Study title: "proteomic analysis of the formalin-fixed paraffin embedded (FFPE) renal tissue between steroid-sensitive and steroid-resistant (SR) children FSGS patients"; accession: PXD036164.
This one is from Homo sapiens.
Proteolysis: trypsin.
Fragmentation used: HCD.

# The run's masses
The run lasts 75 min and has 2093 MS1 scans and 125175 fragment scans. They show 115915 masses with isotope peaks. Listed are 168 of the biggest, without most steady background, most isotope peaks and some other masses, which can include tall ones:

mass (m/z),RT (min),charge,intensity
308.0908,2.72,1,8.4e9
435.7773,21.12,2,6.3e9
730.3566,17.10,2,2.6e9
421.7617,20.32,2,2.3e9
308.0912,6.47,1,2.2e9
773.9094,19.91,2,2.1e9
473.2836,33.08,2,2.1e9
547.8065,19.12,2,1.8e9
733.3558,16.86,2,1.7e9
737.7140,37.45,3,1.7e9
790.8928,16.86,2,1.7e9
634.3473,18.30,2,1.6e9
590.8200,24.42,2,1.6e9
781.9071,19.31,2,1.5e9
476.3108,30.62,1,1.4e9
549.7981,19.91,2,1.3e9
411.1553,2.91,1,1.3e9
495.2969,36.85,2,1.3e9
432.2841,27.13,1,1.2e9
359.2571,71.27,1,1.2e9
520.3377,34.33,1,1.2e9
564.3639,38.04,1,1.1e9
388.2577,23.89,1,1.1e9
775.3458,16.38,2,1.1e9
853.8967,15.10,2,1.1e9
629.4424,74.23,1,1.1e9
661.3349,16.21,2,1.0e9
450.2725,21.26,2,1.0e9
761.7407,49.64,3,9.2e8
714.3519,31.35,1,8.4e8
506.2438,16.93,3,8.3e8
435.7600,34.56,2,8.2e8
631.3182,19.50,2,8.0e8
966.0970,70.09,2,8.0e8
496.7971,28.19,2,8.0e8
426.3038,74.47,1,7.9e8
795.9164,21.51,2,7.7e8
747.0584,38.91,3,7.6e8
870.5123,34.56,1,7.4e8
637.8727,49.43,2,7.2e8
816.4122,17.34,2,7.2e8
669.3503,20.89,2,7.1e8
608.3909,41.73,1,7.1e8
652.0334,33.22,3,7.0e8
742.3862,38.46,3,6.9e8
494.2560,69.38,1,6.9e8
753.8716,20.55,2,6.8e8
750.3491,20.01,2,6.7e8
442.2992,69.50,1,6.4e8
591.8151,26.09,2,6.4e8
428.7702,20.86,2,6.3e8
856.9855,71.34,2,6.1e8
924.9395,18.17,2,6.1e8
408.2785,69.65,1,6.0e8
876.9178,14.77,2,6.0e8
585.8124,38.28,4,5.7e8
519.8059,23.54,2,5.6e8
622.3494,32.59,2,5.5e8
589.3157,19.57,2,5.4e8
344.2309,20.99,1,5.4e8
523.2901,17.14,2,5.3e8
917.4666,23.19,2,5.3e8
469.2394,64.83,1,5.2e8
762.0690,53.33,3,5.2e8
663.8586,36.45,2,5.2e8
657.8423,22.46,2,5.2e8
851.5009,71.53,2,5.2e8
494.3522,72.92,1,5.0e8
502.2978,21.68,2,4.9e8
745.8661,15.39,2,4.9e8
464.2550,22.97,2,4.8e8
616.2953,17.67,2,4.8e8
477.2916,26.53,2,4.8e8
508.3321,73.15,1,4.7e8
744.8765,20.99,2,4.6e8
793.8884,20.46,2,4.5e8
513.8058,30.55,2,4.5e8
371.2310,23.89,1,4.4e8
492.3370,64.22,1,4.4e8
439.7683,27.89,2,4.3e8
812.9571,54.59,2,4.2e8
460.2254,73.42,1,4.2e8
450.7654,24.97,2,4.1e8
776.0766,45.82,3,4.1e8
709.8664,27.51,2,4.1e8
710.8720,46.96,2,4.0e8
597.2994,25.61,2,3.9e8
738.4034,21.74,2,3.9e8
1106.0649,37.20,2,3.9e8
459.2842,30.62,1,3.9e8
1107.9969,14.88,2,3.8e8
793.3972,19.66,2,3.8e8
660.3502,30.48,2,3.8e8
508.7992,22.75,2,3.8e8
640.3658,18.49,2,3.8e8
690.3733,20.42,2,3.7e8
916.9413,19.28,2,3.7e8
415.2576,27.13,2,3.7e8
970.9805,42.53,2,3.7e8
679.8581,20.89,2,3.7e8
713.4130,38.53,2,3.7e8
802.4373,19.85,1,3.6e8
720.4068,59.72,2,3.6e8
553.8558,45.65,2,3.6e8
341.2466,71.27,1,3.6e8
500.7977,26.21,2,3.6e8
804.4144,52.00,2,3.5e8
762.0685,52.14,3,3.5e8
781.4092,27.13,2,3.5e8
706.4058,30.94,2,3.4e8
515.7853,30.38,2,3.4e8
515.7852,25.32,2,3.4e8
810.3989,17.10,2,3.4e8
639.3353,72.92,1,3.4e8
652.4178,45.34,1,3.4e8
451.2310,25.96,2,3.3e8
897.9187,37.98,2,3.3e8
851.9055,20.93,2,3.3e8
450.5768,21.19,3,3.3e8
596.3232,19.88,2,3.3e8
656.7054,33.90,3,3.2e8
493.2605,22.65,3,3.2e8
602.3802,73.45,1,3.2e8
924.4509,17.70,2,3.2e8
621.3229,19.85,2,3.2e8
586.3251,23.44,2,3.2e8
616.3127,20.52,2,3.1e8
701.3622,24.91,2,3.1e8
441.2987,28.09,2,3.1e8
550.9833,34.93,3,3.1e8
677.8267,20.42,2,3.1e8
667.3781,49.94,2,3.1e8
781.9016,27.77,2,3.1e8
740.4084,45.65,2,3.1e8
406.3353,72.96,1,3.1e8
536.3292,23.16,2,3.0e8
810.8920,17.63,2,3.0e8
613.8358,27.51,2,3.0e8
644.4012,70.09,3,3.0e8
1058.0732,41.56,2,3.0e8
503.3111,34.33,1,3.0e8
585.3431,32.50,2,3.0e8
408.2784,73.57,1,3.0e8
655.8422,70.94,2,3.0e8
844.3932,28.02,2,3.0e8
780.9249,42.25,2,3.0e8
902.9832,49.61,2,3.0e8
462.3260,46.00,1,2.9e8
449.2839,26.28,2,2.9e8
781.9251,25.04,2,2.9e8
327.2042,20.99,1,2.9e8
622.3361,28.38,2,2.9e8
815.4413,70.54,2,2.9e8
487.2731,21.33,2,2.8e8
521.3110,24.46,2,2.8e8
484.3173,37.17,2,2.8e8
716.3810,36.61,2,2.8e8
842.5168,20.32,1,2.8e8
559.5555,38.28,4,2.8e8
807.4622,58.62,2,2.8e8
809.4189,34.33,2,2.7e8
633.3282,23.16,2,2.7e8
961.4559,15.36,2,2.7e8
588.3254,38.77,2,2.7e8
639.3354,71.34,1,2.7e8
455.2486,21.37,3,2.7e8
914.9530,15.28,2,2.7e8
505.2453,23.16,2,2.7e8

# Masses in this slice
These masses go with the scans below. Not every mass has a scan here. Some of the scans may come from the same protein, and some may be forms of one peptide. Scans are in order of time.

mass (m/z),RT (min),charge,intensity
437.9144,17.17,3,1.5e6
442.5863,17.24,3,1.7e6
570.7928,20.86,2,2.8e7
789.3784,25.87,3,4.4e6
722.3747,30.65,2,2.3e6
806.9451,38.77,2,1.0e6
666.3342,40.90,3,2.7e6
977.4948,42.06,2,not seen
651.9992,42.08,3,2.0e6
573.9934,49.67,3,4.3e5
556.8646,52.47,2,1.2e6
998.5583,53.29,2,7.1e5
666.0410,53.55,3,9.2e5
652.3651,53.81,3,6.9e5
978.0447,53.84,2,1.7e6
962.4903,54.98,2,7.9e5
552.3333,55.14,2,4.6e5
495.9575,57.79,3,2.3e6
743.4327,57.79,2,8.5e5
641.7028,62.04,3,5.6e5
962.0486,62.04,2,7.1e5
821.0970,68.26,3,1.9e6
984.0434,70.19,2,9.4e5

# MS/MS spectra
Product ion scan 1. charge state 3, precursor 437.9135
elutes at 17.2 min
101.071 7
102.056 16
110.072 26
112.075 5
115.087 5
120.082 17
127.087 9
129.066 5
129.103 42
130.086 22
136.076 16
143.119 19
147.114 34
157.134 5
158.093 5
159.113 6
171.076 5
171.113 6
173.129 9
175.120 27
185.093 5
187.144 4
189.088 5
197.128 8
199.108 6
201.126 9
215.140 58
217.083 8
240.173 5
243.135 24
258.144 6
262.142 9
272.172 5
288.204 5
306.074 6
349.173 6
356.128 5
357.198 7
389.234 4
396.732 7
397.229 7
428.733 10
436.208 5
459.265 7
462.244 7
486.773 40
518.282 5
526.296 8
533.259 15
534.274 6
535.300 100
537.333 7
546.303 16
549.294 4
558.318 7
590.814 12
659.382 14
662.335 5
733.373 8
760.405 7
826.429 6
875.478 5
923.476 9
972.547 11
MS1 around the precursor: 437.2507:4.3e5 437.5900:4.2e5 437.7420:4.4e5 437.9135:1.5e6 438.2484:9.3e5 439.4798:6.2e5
Explained peaks: 535.30 [y10(2+)] | 215.14 [a2] | 129.10 [y1-H2O] | 486.77 [y9(2+)] | 147.11 [y1] | 243.14 [b2] | 130.09 [y1-NH3] | 102.06 [E immonium] | 533.26 [y5] | 590.81 [y11-H2O(2+)] | 972.55 [y9] | 173.13 [internal-SL-CO] | 262.14 [y2] | 201.13 [internal-SL] | 733.37 [y7] | 526.30 [y10-H2O(2+)] | 349.17 [y3] | 436.21 [y4] | 240.17 [internal-PK(+14.02)] | 185.09 [internal-PS] | 875.48 [y8]
Top hit: IEPPK(+14.02)SLPSSDK
How sure: 90%
Alternatives: none in contention

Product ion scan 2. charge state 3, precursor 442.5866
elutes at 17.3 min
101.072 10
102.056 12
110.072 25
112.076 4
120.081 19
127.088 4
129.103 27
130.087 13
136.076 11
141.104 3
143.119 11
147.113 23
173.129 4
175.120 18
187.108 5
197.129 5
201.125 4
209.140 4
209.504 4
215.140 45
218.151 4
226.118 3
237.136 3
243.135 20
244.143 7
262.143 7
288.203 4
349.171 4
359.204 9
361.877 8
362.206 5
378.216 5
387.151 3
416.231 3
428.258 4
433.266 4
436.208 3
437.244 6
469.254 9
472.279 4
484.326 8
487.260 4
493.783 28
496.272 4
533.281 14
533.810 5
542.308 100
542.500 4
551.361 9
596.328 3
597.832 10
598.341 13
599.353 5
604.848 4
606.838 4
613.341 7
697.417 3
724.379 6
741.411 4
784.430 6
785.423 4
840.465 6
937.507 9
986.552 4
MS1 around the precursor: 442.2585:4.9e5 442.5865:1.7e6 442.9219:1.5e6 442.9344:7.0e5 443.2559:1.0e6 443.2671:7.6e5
Against scan 1, this peptide measures about 14.02 Da heavier. Recurring here: scan 1's b2, y1, y2, y3 and y4. Moved by the same mass, divided by the ion's charge: that scan's y9 to 986.55, y9(2+) to 493.78, y10(2+) to 542.31.
Explained peaks: 542.31 [y10(2+)] | 215.14 [a2] | 493.78 [y9(2+)] | 129.10 [y1-H2O] | 147.11 [y1] | 243.14 [b2] | 130.09 [y1-NH3] | 102.06 [E immonium] | 597.83 [y11-H2O(2+)] | 551.36 [internal-PPK(+28.03)SL] | 361.88 [y10(3+)] | 262.14 [y2] | 437.24 [b4] | 349.17 [y3] | 606.84 [y11(2+)] | 201.13 [internal-SL] | 173.13 [internal-SL-CO] | 986.55 [y9] | 387.15 [internal-PSSD] | 436.21 [y4]
Top hit: IEPPK(+28.03)SLPSSDK
How sure: 85%
Alternatives: none in contention

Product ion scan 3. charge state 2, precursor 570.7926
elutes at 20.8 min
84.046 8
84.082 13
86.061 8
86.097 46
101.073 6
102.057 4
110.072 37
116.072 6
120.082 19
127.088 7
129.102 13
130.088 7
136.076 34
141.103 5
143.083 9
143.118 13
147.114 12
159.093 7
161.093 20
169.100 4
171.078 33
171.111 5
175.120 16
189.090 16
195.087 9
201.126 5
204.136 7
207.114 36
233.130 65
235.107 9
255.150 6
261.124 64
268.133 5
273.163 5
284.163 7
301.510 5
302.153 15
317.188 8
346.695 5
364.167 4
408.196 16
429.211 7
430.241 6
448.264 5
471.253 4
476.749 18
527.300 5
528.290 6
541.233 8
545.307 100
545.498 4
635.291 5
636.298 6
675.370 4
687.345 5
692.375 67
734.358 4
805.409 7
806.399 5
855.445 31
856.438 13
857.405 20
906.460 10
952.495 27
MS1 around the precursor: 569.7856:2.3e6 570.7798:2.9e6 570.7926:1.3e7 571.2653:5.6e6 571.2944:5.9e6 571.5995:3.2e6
Explained peaks: 545.31 [y5] | 692.38 [y6] | 233.13 [internal-PY-CO] | 261.12 [internal-PY] | 136.08 [Y immonium] | 171.08 [b2-H2O] | 855.45 [y7] | 952.50 [y8] | 161.09 [a2] | 120.08 [F immonium] | 476.75 [y8(2+)] | 175.12 [y1] | 408.20 [internal-PYF] | 189.09 [b2] | 430.24 [y4-H2O] | 528.29 [y5-NH3] | 448.26 [y4] | 268.13 [b3-H2O] | 527.30 [y5-H2O] | 346.70 [y6(2+)] | 273.16 [y5(2+)]
Top hit: TSPYFPTTAR
How sure: 99%
Alternatives: none in contention

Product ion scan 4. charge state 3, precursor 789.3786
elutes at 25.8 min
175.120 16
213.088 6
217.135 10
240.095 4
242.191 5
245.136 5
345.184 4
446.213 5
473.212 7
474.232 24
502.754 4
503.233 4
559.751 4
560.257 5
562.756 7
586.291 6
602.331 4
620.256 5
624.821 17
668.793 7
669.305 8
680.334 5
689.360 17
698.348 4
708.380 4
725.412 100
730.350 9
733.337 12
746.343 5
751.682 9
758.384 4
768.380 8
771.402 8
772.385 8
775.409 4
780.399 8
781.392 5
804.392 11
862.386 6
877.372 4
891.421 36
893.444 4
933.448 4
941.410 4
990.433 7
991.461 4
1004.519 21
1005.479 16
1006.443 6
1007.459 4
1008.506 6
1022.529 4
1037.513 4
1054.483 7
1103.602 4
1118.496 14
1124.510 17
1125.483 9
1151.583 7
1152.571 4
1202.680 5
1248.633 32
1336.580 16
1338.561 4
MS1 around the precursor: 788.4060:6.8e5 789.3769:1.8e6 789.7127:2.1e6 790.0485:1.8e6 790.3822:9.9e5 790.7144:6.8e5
Explained peaks: 891.42 [y8] | 1248.63 [y11] | 474.23 [y4] | 1004.52 [y9] | 689.36 [y6] | 624.82 [y11(2+)] | 175.12 [y1] | 1118.50 [b9] | 733.34 [b6] | 804.39 [y7] | 751.68 [y19(3+)] | 473.21 [b4] | 1151.58 [y10] | 990.43 [b8] | 586.29 [b5] | 862.39 [b7] | 446.21 [y8(2+)] | 680.33 [y12-NH3(2+)] | 502.75 [y9(2+)] | 602.33 [y5] | 345.18 [y6(2+)]
Top hit: IPM(+15.99)DIM(+15.99)EQQPFLSDSKPSDR
How sure: 99%
Alternatives: none in contention

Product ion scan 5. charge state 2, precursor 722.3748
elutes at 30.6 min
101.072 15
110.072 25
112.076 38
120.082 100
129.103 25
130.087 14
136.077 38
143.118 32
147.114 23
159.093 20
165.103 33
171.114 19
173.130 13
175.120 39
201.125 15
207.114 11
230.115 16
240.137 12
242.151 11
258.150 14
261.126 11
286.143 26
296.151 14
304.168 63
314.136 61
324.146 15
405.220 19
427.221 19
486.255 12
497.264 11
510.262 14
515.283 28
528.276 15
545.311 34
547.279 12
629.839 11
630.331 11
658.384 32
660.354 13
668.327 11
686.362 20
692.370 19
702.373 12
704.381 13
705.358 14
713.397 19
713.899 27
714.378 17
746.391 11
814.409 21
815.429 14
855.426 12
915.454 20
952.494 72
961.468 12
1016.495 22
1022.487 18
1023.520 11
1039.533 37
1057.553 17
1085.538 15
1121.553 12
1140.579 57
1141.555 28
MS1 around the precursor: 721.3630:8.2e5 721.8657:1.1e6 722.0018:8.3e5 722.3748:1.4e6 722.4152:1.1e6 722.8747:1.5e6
Relative to scan 3, the neutral mass is about 303.16 Da heavier. Recurring here: scan 3's y1, y5, y6, y7 and y8.
Explained peaks: 120.08 [F immonium] | 952.49 [y8] | 304.17 [b2] | 1140.58 [y10] | 175.12 [y1] | 136.08 [Y immonium] | 1039.53 [y9] | 545.31 [y5] | 286.14 [internal-TSP] | 692.37 [y6] | 405.22 [b3] | 1022.49 [y9-NH3] | 528.28 [y5-NH3] | 855.43 [y7]
Top hit: FK(+27.99)TSPYFPTTAR
How sure: 75%
Alternatives: (+27.99)-FKTSPYFPTTAR 15%

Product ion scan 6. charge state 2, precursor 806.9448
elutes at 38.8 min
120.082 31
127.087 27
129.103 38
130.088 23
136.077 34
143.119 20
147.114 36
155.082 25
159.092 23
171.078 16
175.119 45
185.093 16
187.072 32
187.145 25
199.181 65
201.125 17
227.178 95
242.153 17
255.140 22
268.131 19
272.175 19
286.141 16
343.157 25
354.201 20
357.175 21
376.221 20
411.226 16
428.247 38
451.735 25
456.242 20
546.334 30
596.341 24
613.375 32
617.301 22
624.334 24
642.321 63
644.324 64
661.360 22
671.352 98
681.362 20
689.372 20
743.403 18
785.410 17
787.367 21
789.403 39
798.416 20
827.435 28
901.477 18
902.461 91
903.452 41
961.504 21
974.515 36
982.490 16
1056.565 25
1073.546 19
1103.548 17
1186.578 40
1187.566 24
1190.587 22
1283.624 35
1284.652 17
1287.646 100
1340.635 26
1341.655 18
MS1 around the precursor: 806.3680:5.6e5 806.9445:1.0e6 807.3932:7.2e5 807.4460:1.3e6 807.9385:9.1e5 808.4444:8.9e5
Explained peaks: 1287.65 [y11] | 671.35 [y6] | 227.18 [b2] | 199.18 [a2] | 644.32 [y11(2+)] | 175.12 [y1] | 974.52 [y8] | 120.08 [F immonium] | 827.44 [y7] | 617.30 [internal-PSEFK(+27.99)] | 1190.59 [y10] | 798.42 [parent-NH3(2+)] | 268.13 [internal-PTS-H2O] | 1103.55 [y9] | 286.14 [internal-PTS]
Top hit: LIVPSEFK(+27.99)PTSPNR
How sure: 90%
Alternatives: none in contention

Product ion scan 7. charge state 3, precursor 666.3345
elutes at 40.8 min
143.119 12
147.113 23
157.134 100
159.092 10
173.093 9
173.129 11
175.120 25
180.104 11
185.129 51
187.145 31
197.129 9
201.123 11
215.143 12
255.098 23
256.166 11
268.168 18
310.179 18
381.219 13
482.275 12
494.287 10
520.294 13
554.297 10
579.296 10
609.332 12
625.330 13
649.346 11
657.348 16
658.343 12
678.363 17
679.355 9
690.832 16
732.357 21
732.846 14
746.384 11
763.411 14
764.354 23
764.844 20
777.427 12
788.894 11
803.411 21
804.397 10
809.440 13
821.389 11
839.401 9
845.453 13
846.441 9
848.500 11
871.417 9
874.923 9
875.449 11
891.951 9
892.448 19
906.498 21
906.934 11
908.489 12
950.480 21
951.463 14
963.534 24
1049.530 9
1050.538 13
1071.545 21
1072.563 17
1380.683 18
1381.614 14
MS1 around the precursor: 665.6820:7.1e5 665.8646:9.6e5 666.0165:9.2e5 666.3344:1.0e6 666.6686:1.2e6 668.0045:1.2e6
Explained peaks: 157.13 [a2] | 185.13 [b2] | 764.35 [y12(2+)] | 147.11 [y1] | 803.41 [y6] | 950.48 [y7] | 310.18 [y2] | 690.83 [y11(2+)] | 381.22 [y3] | 609.33 [y5] | 256.17 [b3] | 906.93 [y15(2+)] | 871.42 [y14(2+)]
Top hit: AIATLM(+15.99)SDEVFH(+57.02)DIAYK
How sure: 75%
Alternatives: none in contention

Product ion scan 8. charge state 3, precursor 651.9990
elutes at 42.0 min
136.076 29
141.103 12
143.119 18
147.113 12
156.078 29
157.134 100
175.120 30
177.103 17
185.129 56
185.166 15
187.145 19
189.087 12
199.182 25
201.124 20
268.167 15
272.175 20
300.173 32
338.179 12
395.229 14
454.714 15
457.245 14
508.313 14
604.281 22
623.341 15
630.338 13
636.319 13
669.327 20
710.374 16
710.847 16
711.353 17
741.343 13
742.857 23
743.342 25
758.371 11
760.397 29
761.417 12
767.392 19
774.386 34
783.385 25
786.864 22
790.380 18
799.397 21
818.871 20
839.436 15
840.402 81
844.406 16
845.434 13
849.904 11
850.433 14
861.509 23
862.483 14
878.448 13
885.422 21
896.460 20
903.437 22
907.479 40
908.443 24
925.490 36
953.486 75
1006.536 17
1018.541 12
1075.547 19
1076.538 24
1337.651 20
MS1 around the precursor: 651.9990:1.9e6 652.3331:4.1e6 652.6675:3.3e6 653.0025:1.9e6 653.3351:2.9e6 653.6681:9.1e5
Explained peaks: no assignments
Top hit: not identified

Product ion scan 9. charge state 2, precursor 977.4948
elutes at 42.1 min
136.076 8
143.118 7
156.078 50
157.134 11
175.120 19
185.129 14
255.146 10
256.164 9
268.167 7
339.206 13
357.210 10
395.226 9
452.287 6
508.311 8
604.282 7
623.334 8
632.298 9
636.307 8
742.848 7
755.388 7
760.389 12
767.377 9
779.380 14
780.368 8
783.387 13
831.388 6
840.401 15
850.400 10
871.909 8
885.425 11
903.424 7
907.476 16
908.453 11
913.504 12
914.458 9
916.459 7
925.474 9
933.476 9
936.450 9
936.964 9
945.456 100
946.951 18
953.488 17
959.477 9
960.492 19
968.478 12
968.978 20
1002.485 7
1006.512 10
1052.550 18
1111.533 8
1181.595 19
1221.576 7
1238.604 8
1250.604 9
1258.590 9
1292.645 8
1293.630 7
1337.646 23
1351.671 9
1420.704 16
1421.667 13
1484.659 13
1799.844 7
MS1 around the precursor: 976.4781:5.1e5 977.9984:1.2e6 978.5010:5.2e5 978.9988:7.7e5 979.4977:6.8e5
Explained peaks: no assignments
Top hit: no confident match

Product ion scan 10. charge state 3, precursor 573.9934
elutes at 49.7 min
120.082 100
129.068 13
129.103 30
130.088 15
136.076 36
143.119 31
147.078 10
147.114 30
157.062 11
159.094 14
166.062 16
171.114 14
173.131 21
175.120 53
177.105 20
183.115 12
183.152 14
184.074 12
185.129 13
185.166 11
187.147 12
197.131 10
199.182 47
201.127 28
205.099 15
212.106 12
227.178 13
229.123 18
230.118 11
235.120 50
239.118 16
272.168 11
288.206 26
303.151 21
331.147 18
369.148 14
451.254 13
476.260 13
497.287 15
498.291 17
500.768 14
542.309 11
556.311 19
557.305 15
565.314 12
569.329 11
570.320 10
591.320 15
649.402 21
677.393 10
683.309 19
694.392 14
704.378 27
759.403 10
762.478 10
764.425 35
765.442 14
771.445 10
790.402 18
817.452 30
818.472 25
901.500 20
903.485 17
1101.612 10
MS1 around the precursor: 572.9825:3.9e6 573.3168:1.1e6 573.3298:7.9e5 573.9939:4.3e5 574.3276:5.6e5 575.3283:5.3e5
Explained peaks: 120.08 [F immonium] | 175.12 [y1] | 235.12 [b2] | 764.43 [y6] | 288.21 [y2] | 901.50 [y7] | 451.25 [y7(2+)] | 542.31 [y9-H2O(2+)] | 677.39 [y5] | 1101.61 [y9]
Top hit: PHVATLSLHSLFELR
How sure: 99%
Alternatives: none in contention

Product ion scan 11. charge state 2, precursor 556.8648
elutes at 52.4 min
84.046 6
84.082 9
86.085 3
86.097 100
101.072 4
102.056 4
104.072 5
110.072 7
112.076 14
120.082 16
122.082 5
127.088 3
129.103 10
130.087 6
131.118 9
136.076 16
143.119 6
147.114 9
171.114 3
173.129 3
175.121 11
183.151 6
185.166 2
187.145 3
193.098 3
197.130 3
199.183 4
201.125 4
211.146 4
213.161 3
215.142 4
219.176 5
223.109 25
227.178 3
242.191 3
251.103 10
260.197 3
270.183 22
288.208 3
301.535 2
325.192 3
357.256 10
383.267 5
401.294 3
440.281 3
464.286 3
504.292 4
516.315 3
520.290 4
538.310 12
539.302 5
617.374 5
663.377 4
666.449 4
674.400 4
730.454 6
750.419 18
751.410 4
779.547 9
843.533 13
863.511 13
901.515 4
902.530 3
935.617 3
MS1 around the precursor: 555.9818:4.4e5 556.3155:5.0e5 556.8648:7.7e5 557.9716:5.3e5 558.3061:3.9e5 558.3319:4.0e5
Explained peaks: 86.10 [L/I immonium] | 270.18 [b2] | 843.53 [y7] | 129.10 [y1-H2O] | 357.26 [y3] | 84.08 [K-NH3 immonium] | 147.11 [y1] | 779.55 [y7-CH4SO] | 130.09 [y1-NH3] | 730.45 [y6] | 617.37 [y5] | 383.27 [b3] | 504.29 [y4] | 260.20 [y2] | 242.19 [a2]
Top hit: LK(+27.99)LLLM(+15.99)PLK
How sure: 70%
Alternatives: (+27.99)-LKLLLM(+15.99)PLK 20%

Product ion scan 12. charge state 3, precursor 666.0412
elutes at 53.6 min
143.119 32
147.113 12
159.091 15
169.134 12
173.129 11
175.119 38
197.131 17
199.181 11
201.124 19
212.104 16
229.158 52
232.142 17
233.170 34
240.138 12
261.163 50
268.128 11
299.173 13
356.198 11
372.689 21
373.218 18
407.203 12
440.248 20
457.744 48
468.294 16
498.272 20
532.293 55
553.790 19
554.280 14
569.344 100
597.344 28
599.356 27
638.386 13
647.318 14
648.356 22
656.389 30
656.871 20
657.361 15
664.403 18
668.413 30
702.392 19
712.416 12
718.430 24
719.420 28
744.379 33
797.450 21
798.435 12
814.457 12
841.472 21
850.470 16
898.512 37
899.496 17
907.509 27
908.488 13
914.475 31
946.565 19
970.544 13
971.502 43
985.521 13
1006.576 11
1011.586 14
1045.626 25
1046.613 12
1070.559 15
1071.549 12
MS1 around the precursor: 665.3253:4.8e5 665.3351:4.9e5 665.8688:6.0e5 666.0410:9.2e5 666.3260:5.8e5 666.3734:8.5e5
Explained peaks: 569.34 [y5] | 175.12 [y1] | 898.51 [y8] | 744.38 [b6] | 143.12 [a1] | 914.48 [b8] | 668.41 [y6] | 597.34 [b5] | 797.45 [y7] | 498.27 [b4] | 373.22 [y3] | 1011.59 [y9] | 985.52 [b9] | 299.17 [b2] | 356.20 [y3-NH3]
Top hit: (+57.02)-LQQAVM(+15.99)LGALTEVPVPTR
How sure: 65%
Alternatives: none in contention

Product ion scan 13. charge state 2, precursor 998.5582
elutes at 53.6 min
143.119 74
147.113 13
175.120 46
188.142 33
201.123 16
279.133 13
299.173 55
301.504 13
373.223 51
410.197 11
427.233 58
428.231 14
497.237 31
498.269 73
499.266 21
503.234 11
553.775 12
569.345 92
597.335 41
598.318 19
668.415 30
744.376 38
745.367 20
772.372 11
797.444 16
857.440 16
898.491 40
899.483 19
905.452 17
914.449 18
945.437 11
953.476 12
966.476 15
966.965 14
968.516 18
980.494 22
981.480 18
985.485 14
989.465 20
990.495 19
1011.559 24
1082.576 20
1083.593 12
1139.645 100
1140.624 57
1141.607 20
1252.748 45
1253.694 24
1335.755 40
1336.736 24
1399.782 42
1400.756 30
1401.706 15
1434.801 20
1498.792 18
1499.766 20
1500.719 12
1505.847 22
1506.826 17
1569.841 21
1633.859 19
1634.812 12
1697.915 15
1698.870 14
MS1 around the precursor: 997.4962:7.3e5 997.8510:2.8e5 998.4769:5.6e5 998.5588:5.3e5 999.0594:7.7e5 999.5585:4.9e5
Explained peaks: 1139.65 [y11] | 569.35 [y5] | 143.12 [a1] | 498.27 [b4] | 427.23 [b3] | 299.17 [b2] | 373.22 [y3] | 175.12 [y1] | 1252.75 [y12] | 1399.78 [y13] | 597.34 [b5] | 898.49 [y8] | 744.38 [b6] | 668.42 [y6] | 1569.84 [y15] | 1506.83 [b14-H2O] | 857.44 [b7] | 797.44 [y7] | 1697.92 [y16] | 410.20 [b3-NH3]
Top hit: (+57.02)-LQQAVM(+15.99)LGALTEVPVPTR
How sure: 75%
Alternatives: none in contention

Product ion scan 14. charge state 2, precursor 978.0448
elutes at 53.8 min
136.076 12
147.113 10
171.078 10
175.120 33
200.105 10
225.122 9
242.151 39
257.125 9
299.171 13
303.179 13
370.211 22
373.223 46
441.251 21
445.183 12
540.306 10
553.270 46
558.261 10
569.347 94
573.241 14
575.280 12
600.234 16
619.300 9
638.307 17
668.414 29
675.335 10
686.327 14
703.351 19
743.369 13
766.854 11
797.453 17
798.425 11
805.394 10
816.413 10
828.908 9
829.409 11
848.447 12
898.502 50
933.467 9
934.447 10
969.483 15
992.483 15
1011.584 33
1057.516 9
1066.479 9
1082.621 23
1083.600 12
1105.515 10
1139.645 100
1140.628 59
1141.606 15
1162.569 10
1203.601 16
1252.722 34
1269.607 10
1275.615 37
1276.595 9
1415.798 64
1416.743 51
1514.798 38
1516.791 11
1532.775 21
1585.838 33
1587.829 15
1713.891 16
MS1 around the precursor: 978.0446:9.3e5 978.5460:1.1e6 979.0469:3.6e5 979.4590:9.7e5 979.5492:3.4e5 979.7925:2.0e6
Explained peaks: 1139.65 [y11] | 569.35 [y5] | 1140.63 [b11-H2O] | 898.50 [y8] | 373.22 [y3] | 242.15 [b2] | 1514.80 [y14] | 1252.72 [y12] | 175.12 [y1] | 1585.84 [y15] | 1011.58 [y9] | 668.41 [y6] | 1082.62 [y10] | 370.21 [b3] | 441.25 [b4] | 703.35 [b6] | 797.45 [y7] | 1713.89 [y16] | 1141.61 [b11-NH3] | 686.33 [b6-NH3] | 299.17 [internal-QAV] | 848.45 [y16-H2O(2+)] | 798.43 [b7-H2O] | 816.41 [b7] | 540.31 [b5] | 200.11 [internal-QA] | 257.13 [internal-QQ] | 225.12 [b2-NH3]
Top hit: LQQAVM(+31.99)LGALTEVPVPTR
How sure: 90%
Alternatives: none in contention

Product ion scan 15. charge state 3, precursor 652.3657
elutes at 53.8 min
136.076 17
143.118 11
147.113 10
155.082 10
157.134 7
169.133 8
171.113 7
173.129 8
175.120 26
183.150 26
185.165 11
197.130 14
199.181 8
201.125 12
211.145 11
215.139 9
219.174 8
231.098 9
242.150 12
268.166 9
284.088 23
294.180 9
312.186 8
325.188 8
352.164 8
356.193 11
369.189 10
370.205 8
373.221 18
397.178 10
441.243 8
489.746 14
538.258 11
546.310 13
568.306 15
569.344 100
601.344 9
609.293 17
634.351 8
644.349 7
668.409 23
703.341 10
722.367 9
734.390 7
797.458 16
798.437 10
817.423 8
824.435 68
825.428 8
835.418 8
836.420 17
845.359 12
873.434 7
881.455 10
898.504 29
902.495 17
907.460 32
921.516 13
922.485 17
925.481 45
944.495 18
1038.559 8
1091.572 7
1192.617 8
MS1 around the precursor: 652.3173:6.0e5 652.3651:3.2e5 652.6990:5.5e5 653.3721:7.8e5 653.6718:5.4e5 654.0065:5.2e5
The same neutral mass as scan 14, in a different charge state and at about the same time. Recurring here: scan 14's b4, b6, y1, y3, y5, y6, y7 and y8.
Explained peaks: 569.34 [y5] | 898.50 [y8] | 175.12 [y1] | 668.41 [y6] | 944.50 [b9] | 373.22 [y3] | 797.46 [y7] | 242.15 [b2] | 356.19 [y3-NH3] | 703.34 [b6] | 294.18 [internal-PVP] | 370.21 [b3] | 441.24 [b4] | 873.43 [b8]
Top hit: LQQAVM(+31.99)LGALTEVPVPTR
How sure: 90%
Alternatives: none in contention

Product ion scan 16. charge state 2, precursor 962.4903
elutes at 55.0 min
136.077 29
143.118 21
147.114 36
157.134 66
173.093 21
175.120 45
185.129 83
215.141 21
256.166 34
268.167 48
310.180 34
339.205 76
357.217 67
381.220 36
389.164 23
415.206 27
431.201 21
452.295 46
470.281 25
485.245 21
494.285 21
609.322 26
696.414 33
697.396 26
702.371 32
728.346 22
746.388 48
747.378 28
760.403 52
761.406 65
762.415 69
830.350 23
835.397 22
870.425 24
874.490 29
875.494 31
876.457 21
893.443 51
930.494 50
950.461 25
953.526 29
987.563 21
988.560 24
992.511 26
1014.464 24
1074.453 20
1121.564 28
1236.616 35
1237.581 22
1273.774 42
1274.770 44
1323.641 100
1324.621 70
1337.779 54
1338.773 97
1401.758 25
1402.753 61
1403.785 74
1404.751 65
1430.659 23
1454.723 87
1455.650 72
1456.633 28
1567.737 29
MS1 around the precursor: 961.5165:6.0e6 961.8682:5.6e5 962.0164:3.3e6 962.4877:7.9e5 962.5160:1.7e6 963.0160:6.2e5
Explained peaks: 1323.64 [y11] | 185.13 [b2] | 339.21 [b4-H2O] | 357.22 [b4] | 157.13 [a2] | 893.44 [y7] | 746.39 [y6] | 452.30 [b5-H2O] | 147.11 [y1] | 381.22 [y3] | 1236.62 [y10] | 256.17 [b3] | 310.18 [y2] | 136.08 [Y immonium] | 1567.74 [y13] | 1121.56 [y9] | 609.32 [y5] | 992.51 [y8] | 870.43 [y15(2+)] | 1430.66 [b13]
Top hit: AIATLMSDEVFHDIAYK
How sure: 99%
Alternatives: none in contention

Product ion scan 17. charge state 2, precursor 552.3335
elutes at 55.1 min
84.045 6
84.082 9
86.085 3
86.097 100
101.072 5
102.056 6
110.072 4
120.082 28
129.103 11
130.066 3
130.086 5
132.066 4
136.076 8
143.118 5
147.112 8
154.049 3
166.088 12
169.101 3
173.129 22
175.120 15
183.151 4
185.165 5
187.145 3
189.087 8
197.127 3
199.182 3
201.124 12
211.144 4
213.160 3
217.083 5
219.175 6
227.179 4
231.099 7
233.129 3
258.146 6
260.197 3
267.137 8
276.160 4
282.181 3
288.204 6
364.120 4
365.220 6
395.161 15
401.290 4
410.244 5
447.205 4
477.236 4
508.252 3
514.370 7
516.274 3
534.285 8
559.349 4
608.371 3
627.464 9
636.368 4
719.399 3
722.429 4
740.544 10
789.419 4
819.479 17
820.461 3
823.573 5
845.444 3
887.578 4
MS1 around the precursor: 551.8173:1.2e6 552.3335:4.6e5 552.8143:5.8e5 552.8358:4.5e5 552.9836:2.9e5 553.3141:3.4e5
Explained peaks: 86.10 [L/I immonium] | 175.12 [y1] | 740.54 [y6] | 627.46 [y5] | 189.09 [a2] | 514.37 [y4] | 288.20 [y2] | 102.06 [E immonium] | 84.05 [E-H2O immonium] | 217.08 [b2] | 364.12 [b3] | 401.29 [y3] | 887.58 [y7]
Top hit: SEM(+15.99)LLLLLR
How sure: 99%
Alternatives: none in contention

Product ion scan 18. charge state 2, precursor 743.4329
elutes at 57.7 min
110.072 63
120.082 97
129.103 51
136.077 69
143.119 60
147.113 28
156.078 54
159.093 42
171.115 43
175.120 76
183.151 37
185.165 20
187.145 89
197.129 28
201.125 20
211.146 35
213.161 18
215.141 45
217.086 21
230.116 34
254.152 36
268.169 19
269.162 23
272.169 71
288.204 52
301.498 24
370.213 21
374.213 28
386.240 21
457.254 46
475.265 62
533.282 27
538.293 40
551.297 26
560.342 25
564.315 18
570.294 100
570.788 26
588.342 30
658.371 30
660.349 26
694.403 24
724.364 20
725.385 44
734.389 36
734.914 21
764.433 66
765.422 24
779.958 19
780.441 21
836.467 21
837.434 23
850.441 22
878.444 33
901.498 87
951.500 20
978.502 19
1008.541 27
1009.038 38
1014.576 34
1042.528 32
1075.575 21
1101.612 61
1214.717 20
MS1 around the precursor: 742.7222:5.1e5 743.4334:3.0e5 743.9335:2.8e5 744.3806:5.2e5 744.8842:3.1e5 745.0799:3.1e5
Compared with scan 10, this peptide measures about 234.11 Da lighter. Shared peaks include that scan's y1, y2, y6, y7 and y9.
Explained peaks: 120.08 [F immonium] | 901.50 [y7] | 175.12 [y1] | 764.43 [y6] | 110.07 [H immonium] | 1101.61 [y9] | 143.12 [a2] | 288.20 [y2] | 171.12 [b2] | 254.15 [b3-H2O] | 1014.58 [y8] | 658.37 [y11(2+)] | 374.21 [y6-NH3(2+)] | 551.30 [y9(2+)] | 734.91 [parent-NH3(2+)] | 564.32 [y4]
Top hit: VATLSLHSLFELR
How sure: 99%
Alternatives: none in contention

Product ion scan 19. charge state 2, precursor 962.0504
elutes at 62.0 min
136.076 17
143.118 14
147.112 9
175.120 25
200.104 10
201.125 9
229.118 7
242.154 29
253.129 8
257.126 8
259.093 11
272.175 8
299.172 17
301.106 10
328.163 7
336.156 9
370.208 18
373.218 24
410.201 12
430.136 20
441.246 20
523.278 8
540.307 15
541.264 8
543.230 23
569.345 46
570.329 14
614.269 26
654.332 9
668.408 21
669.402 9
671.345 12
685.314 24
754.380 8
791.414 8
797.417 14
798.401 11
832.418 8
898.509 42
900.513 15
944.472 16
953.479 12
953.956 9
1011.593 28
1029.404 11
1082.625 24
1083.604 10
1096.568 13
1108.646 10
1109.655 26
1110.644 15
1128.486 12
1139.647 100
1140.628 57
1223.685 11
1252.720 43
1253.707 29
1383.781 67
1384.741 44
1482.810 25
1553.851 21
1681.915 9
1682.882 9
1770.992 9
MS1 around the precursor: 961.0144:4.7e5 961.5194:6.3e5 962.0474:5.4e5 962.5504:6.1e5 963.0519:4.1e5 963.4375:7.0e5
Against scan 14, this peptide measures about 31.99 Da lighter. Recurring here: that scan's y3, y5, y6, y8, y9, y10, y11 and y12. Shifted by that mass: that scan's y14 to 1482.81, y15 to 1553.85, y16 to 1681.92.
Explained peaks: 1139.65 [y11] | 1383.78 [y13] | 569.35 [y5] | 1252.72 [y12] | 898.51 [y8] | 242.15 [b2] | 1011.59 [y9] | 175.12 [y1] | 1482.81 [y14] | 1082.63 [y10] | 373.22 [y3] | 1553.85 [y15] | 668.41 [y6] | 441.25 [b4] | 370.21 [b3] | 299.17 [internal-QAV] | 540.31 [b5] | 570.33 [y11(2+)] | 671.35 [b6] | 200.10 [internal-QA] | 654.33 [b6-NH3] | 1681.92 [y16] | 201.13 [internal-EV-CO] | 523.28 [b5-NH3] | 257.13 [internal-QQ] | 229.12 [internal-EV] | 328.16 [internal-QQA]
Top hit: LQQAVMLGALTEVPVPTR
How sure: 99%
Alternatives: none in contention

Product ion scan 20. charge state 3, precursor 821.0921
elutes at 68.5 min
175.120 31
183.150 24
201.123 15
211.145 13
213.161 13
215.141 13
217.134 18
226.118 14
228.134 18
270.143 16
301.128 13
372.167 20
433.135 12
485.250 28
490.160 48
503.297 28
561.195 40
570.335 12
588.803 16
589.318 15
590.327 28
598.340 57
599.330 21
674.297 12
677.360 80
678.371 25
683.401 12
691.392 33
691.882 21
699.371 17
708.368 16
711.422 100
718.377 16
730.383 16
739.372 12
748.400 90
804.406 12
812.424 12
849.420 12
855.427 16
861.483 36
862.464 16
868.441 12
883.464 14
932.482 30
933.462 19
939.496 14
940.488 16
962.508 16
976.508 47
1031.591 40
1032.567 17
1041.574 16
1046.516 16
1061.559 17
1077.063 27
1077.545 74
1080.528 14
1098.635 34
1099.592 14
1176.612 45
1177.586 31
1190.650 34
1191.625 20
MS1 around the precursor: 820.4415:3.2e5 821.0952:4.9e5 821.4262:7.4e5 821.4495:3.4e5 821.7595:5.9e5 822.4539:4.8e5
Explained peaks: 711.42 [b6] | 748.40 [y8] | 677.36 [y7] | 1077.55 [y11] | 598.34 [b5] | 490.16 [internal-PSC(+47.98)PG] | 976.51 [y10] | 861.48 [y9] | 1190.65 [y12] | 175.12 [y1] | 485.25 [b4] | 503.30 [y5] | 590.33 [y6] | 183.15 [internal-IP-CO] | 372.17 [b3] | 699.37 [y15-H2O(2+)] | 1046.52 [b9] | 730.38 [y8-H2O] | 708.37 [y15(2+)] | 201.12 [internal-SL] | 226.12 [internal-PGA] | 211.15 [internal-IP] | 301.13 [b2] | 215.14 [internal-LT]
Top hit: YHALLIPSC(+47.98)PGALTDLASSGSLAR
How sure: 85%
Alternatives: none in contention

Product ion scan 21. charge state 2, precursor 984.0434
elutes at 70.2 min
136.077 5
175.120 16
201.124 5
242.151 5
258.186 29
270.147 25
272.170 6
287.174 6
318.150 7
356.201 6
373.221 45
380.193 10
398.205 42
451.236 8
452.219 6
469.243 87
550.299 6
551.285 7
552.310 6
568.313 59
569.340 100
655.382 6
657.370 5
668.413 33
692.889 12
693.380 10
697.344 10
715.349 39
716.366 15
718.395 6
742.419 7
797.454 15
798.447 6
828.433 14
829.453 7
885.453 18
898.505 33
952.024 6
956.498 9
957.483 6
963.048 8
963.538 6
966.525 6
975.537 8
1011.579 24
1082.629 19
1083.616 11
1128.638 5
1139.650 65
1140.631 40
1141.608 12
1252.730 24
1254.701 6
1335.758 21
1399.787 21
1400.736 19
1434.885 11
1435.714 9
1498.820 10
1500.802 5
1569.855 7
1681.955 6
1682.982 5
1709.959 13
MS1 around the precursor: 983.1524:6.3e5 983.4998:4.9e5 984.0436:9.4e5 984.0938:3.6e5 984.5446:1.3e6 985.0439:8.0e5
Compared with scan 19, this peptide measures about 43.99 Da heavier. Recurring here: scan 19's y3, y5, y6, y8, y9, y10, y11 and y12.
Explained peaks: 569.34 [y5] | 469.24 [b4] | 1139.65 [y11] | 568.31 [b5] | 373.22 [y3] | 398.21 [b3] | 715.35 [b6] | 898.51 [y8] | 668.41 [y6] | 270.15 [b2] | 1252.73 [y12] | 1011.58 [y9] | 1399.79 [y13] | 1082.63 [y10] | 885.45 [b8] | 175.12 [y1] | 797.45 [y7] | 828.43 [b7] | 380.19 [b3-H2O] | 1498.82 [y14] | 697.34 [b6-H2O] | 956.50 [b9] | 975.54 [parent-NH3(2+)] | 451.24 [b4-H2O] | 551.29 [b5-NH3] | 1569.86 [y15] | 318.15 [internal-AVM(+15.99)] | 550.30 [b5-H2O] | 552.31 [y5-NH3] | 452.22 [b4-NH3] | 242.15 [a2]
Top hit: (+27.99)-LQQAVM(+15.99)LGALTEVPVPTR
How sure: 80%
Alternatives: none in contention

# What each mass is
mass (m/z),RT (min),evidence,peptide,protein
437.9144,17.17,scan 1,IEPPK(+14.02)SLPSSDK,SLC4A4
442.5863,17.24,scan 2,IEPPK(+28.03)SLPSSDK,SLC4A4
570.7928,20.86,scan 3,TSPYFPTTAR,SLC4A4
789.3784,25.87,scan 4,IPM(+15.99)DIM(+15.99)EQQPFLSDSKPSDR,SLC4A4
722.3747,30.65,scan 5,FK(+27.99)TSPYFPTTAR (site uncertain),SLC4A4
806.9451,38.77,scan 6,LIVPSEFK(+27.99)PTSPNR,SLC4A4
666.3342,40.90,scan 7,AIATLM(+15.99)SDEVFH(+57.02)DIAYK (uncertain),"SLC4A4, if the peptide is right"
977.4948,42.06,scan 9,not assigned,-
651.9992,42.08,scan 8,not assigned,-
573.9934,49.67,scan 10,PHVATLSLHSLFELR,SLC4A4
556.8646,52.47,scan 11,LK(+27.99)LLLM(+15.99)PLK (site uncertain),SLC4A4
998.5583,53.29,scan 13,(+57.02)-LQQAVM(+15.99)LGALTEVPVPTR (uncertain),"SLC4A4, if the peptide is right"
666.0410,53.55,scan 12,(+57.02)-LQQAVM(+15.99)LGALTEVPVPTR (uncertain),"SLC4A4, if the peptide is right"
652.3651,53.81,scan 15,LQQAVM(+31.99)LGALTEVPVPTR,SLC4A4
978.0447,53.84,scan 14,LQQAVM(+31.99)LGALTEVPVPTR,SLC4A4
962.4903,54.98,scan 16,AIATLMSDEVFHDIAYK,SLC4A4
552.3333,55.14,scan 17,SEM(+15.99)LLLLLR,INTS10
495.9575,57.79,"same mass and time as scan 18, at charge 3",VATLSLHSLFELR,SLC4A4 (or a close relative)
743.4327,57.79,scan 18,VATLSLHSLFELR,SLC4A4 (or a close relative)
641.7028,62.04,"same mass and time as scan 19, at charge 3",LQQAVMLGALTEVPVPTR,SLC4A4
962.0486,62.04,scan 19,LQQAVMLGALTEVPVPTR,SLC4A4
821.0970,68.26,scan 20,YHALLIPSC(+47.98)PGALTDLASSGSLAR,GATD1
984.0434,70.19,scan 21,(+27.99)-LQQAVM(+15.99)LGALTEVPVPTR (uncertain),"SLC4A4, if the peptide is right"

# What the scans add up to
- Scans 1, 2, 3, 4, 5, 6, 10, 11, 14, 15, 16, 18 and 19: 10 peptides of Electrogenic sodium bicarbonate cotransporter 1 (SLC4A4, Q9Y6R1). These scans cover residues 148-162, 305-322, 343-359, 391-402, 713-724, 753-766, 926-934 and 1047-1066 of its 1079 residues. 1 of the peptides could also come from a close relative. Scans 7, 12, 13 and 21 may belong here too.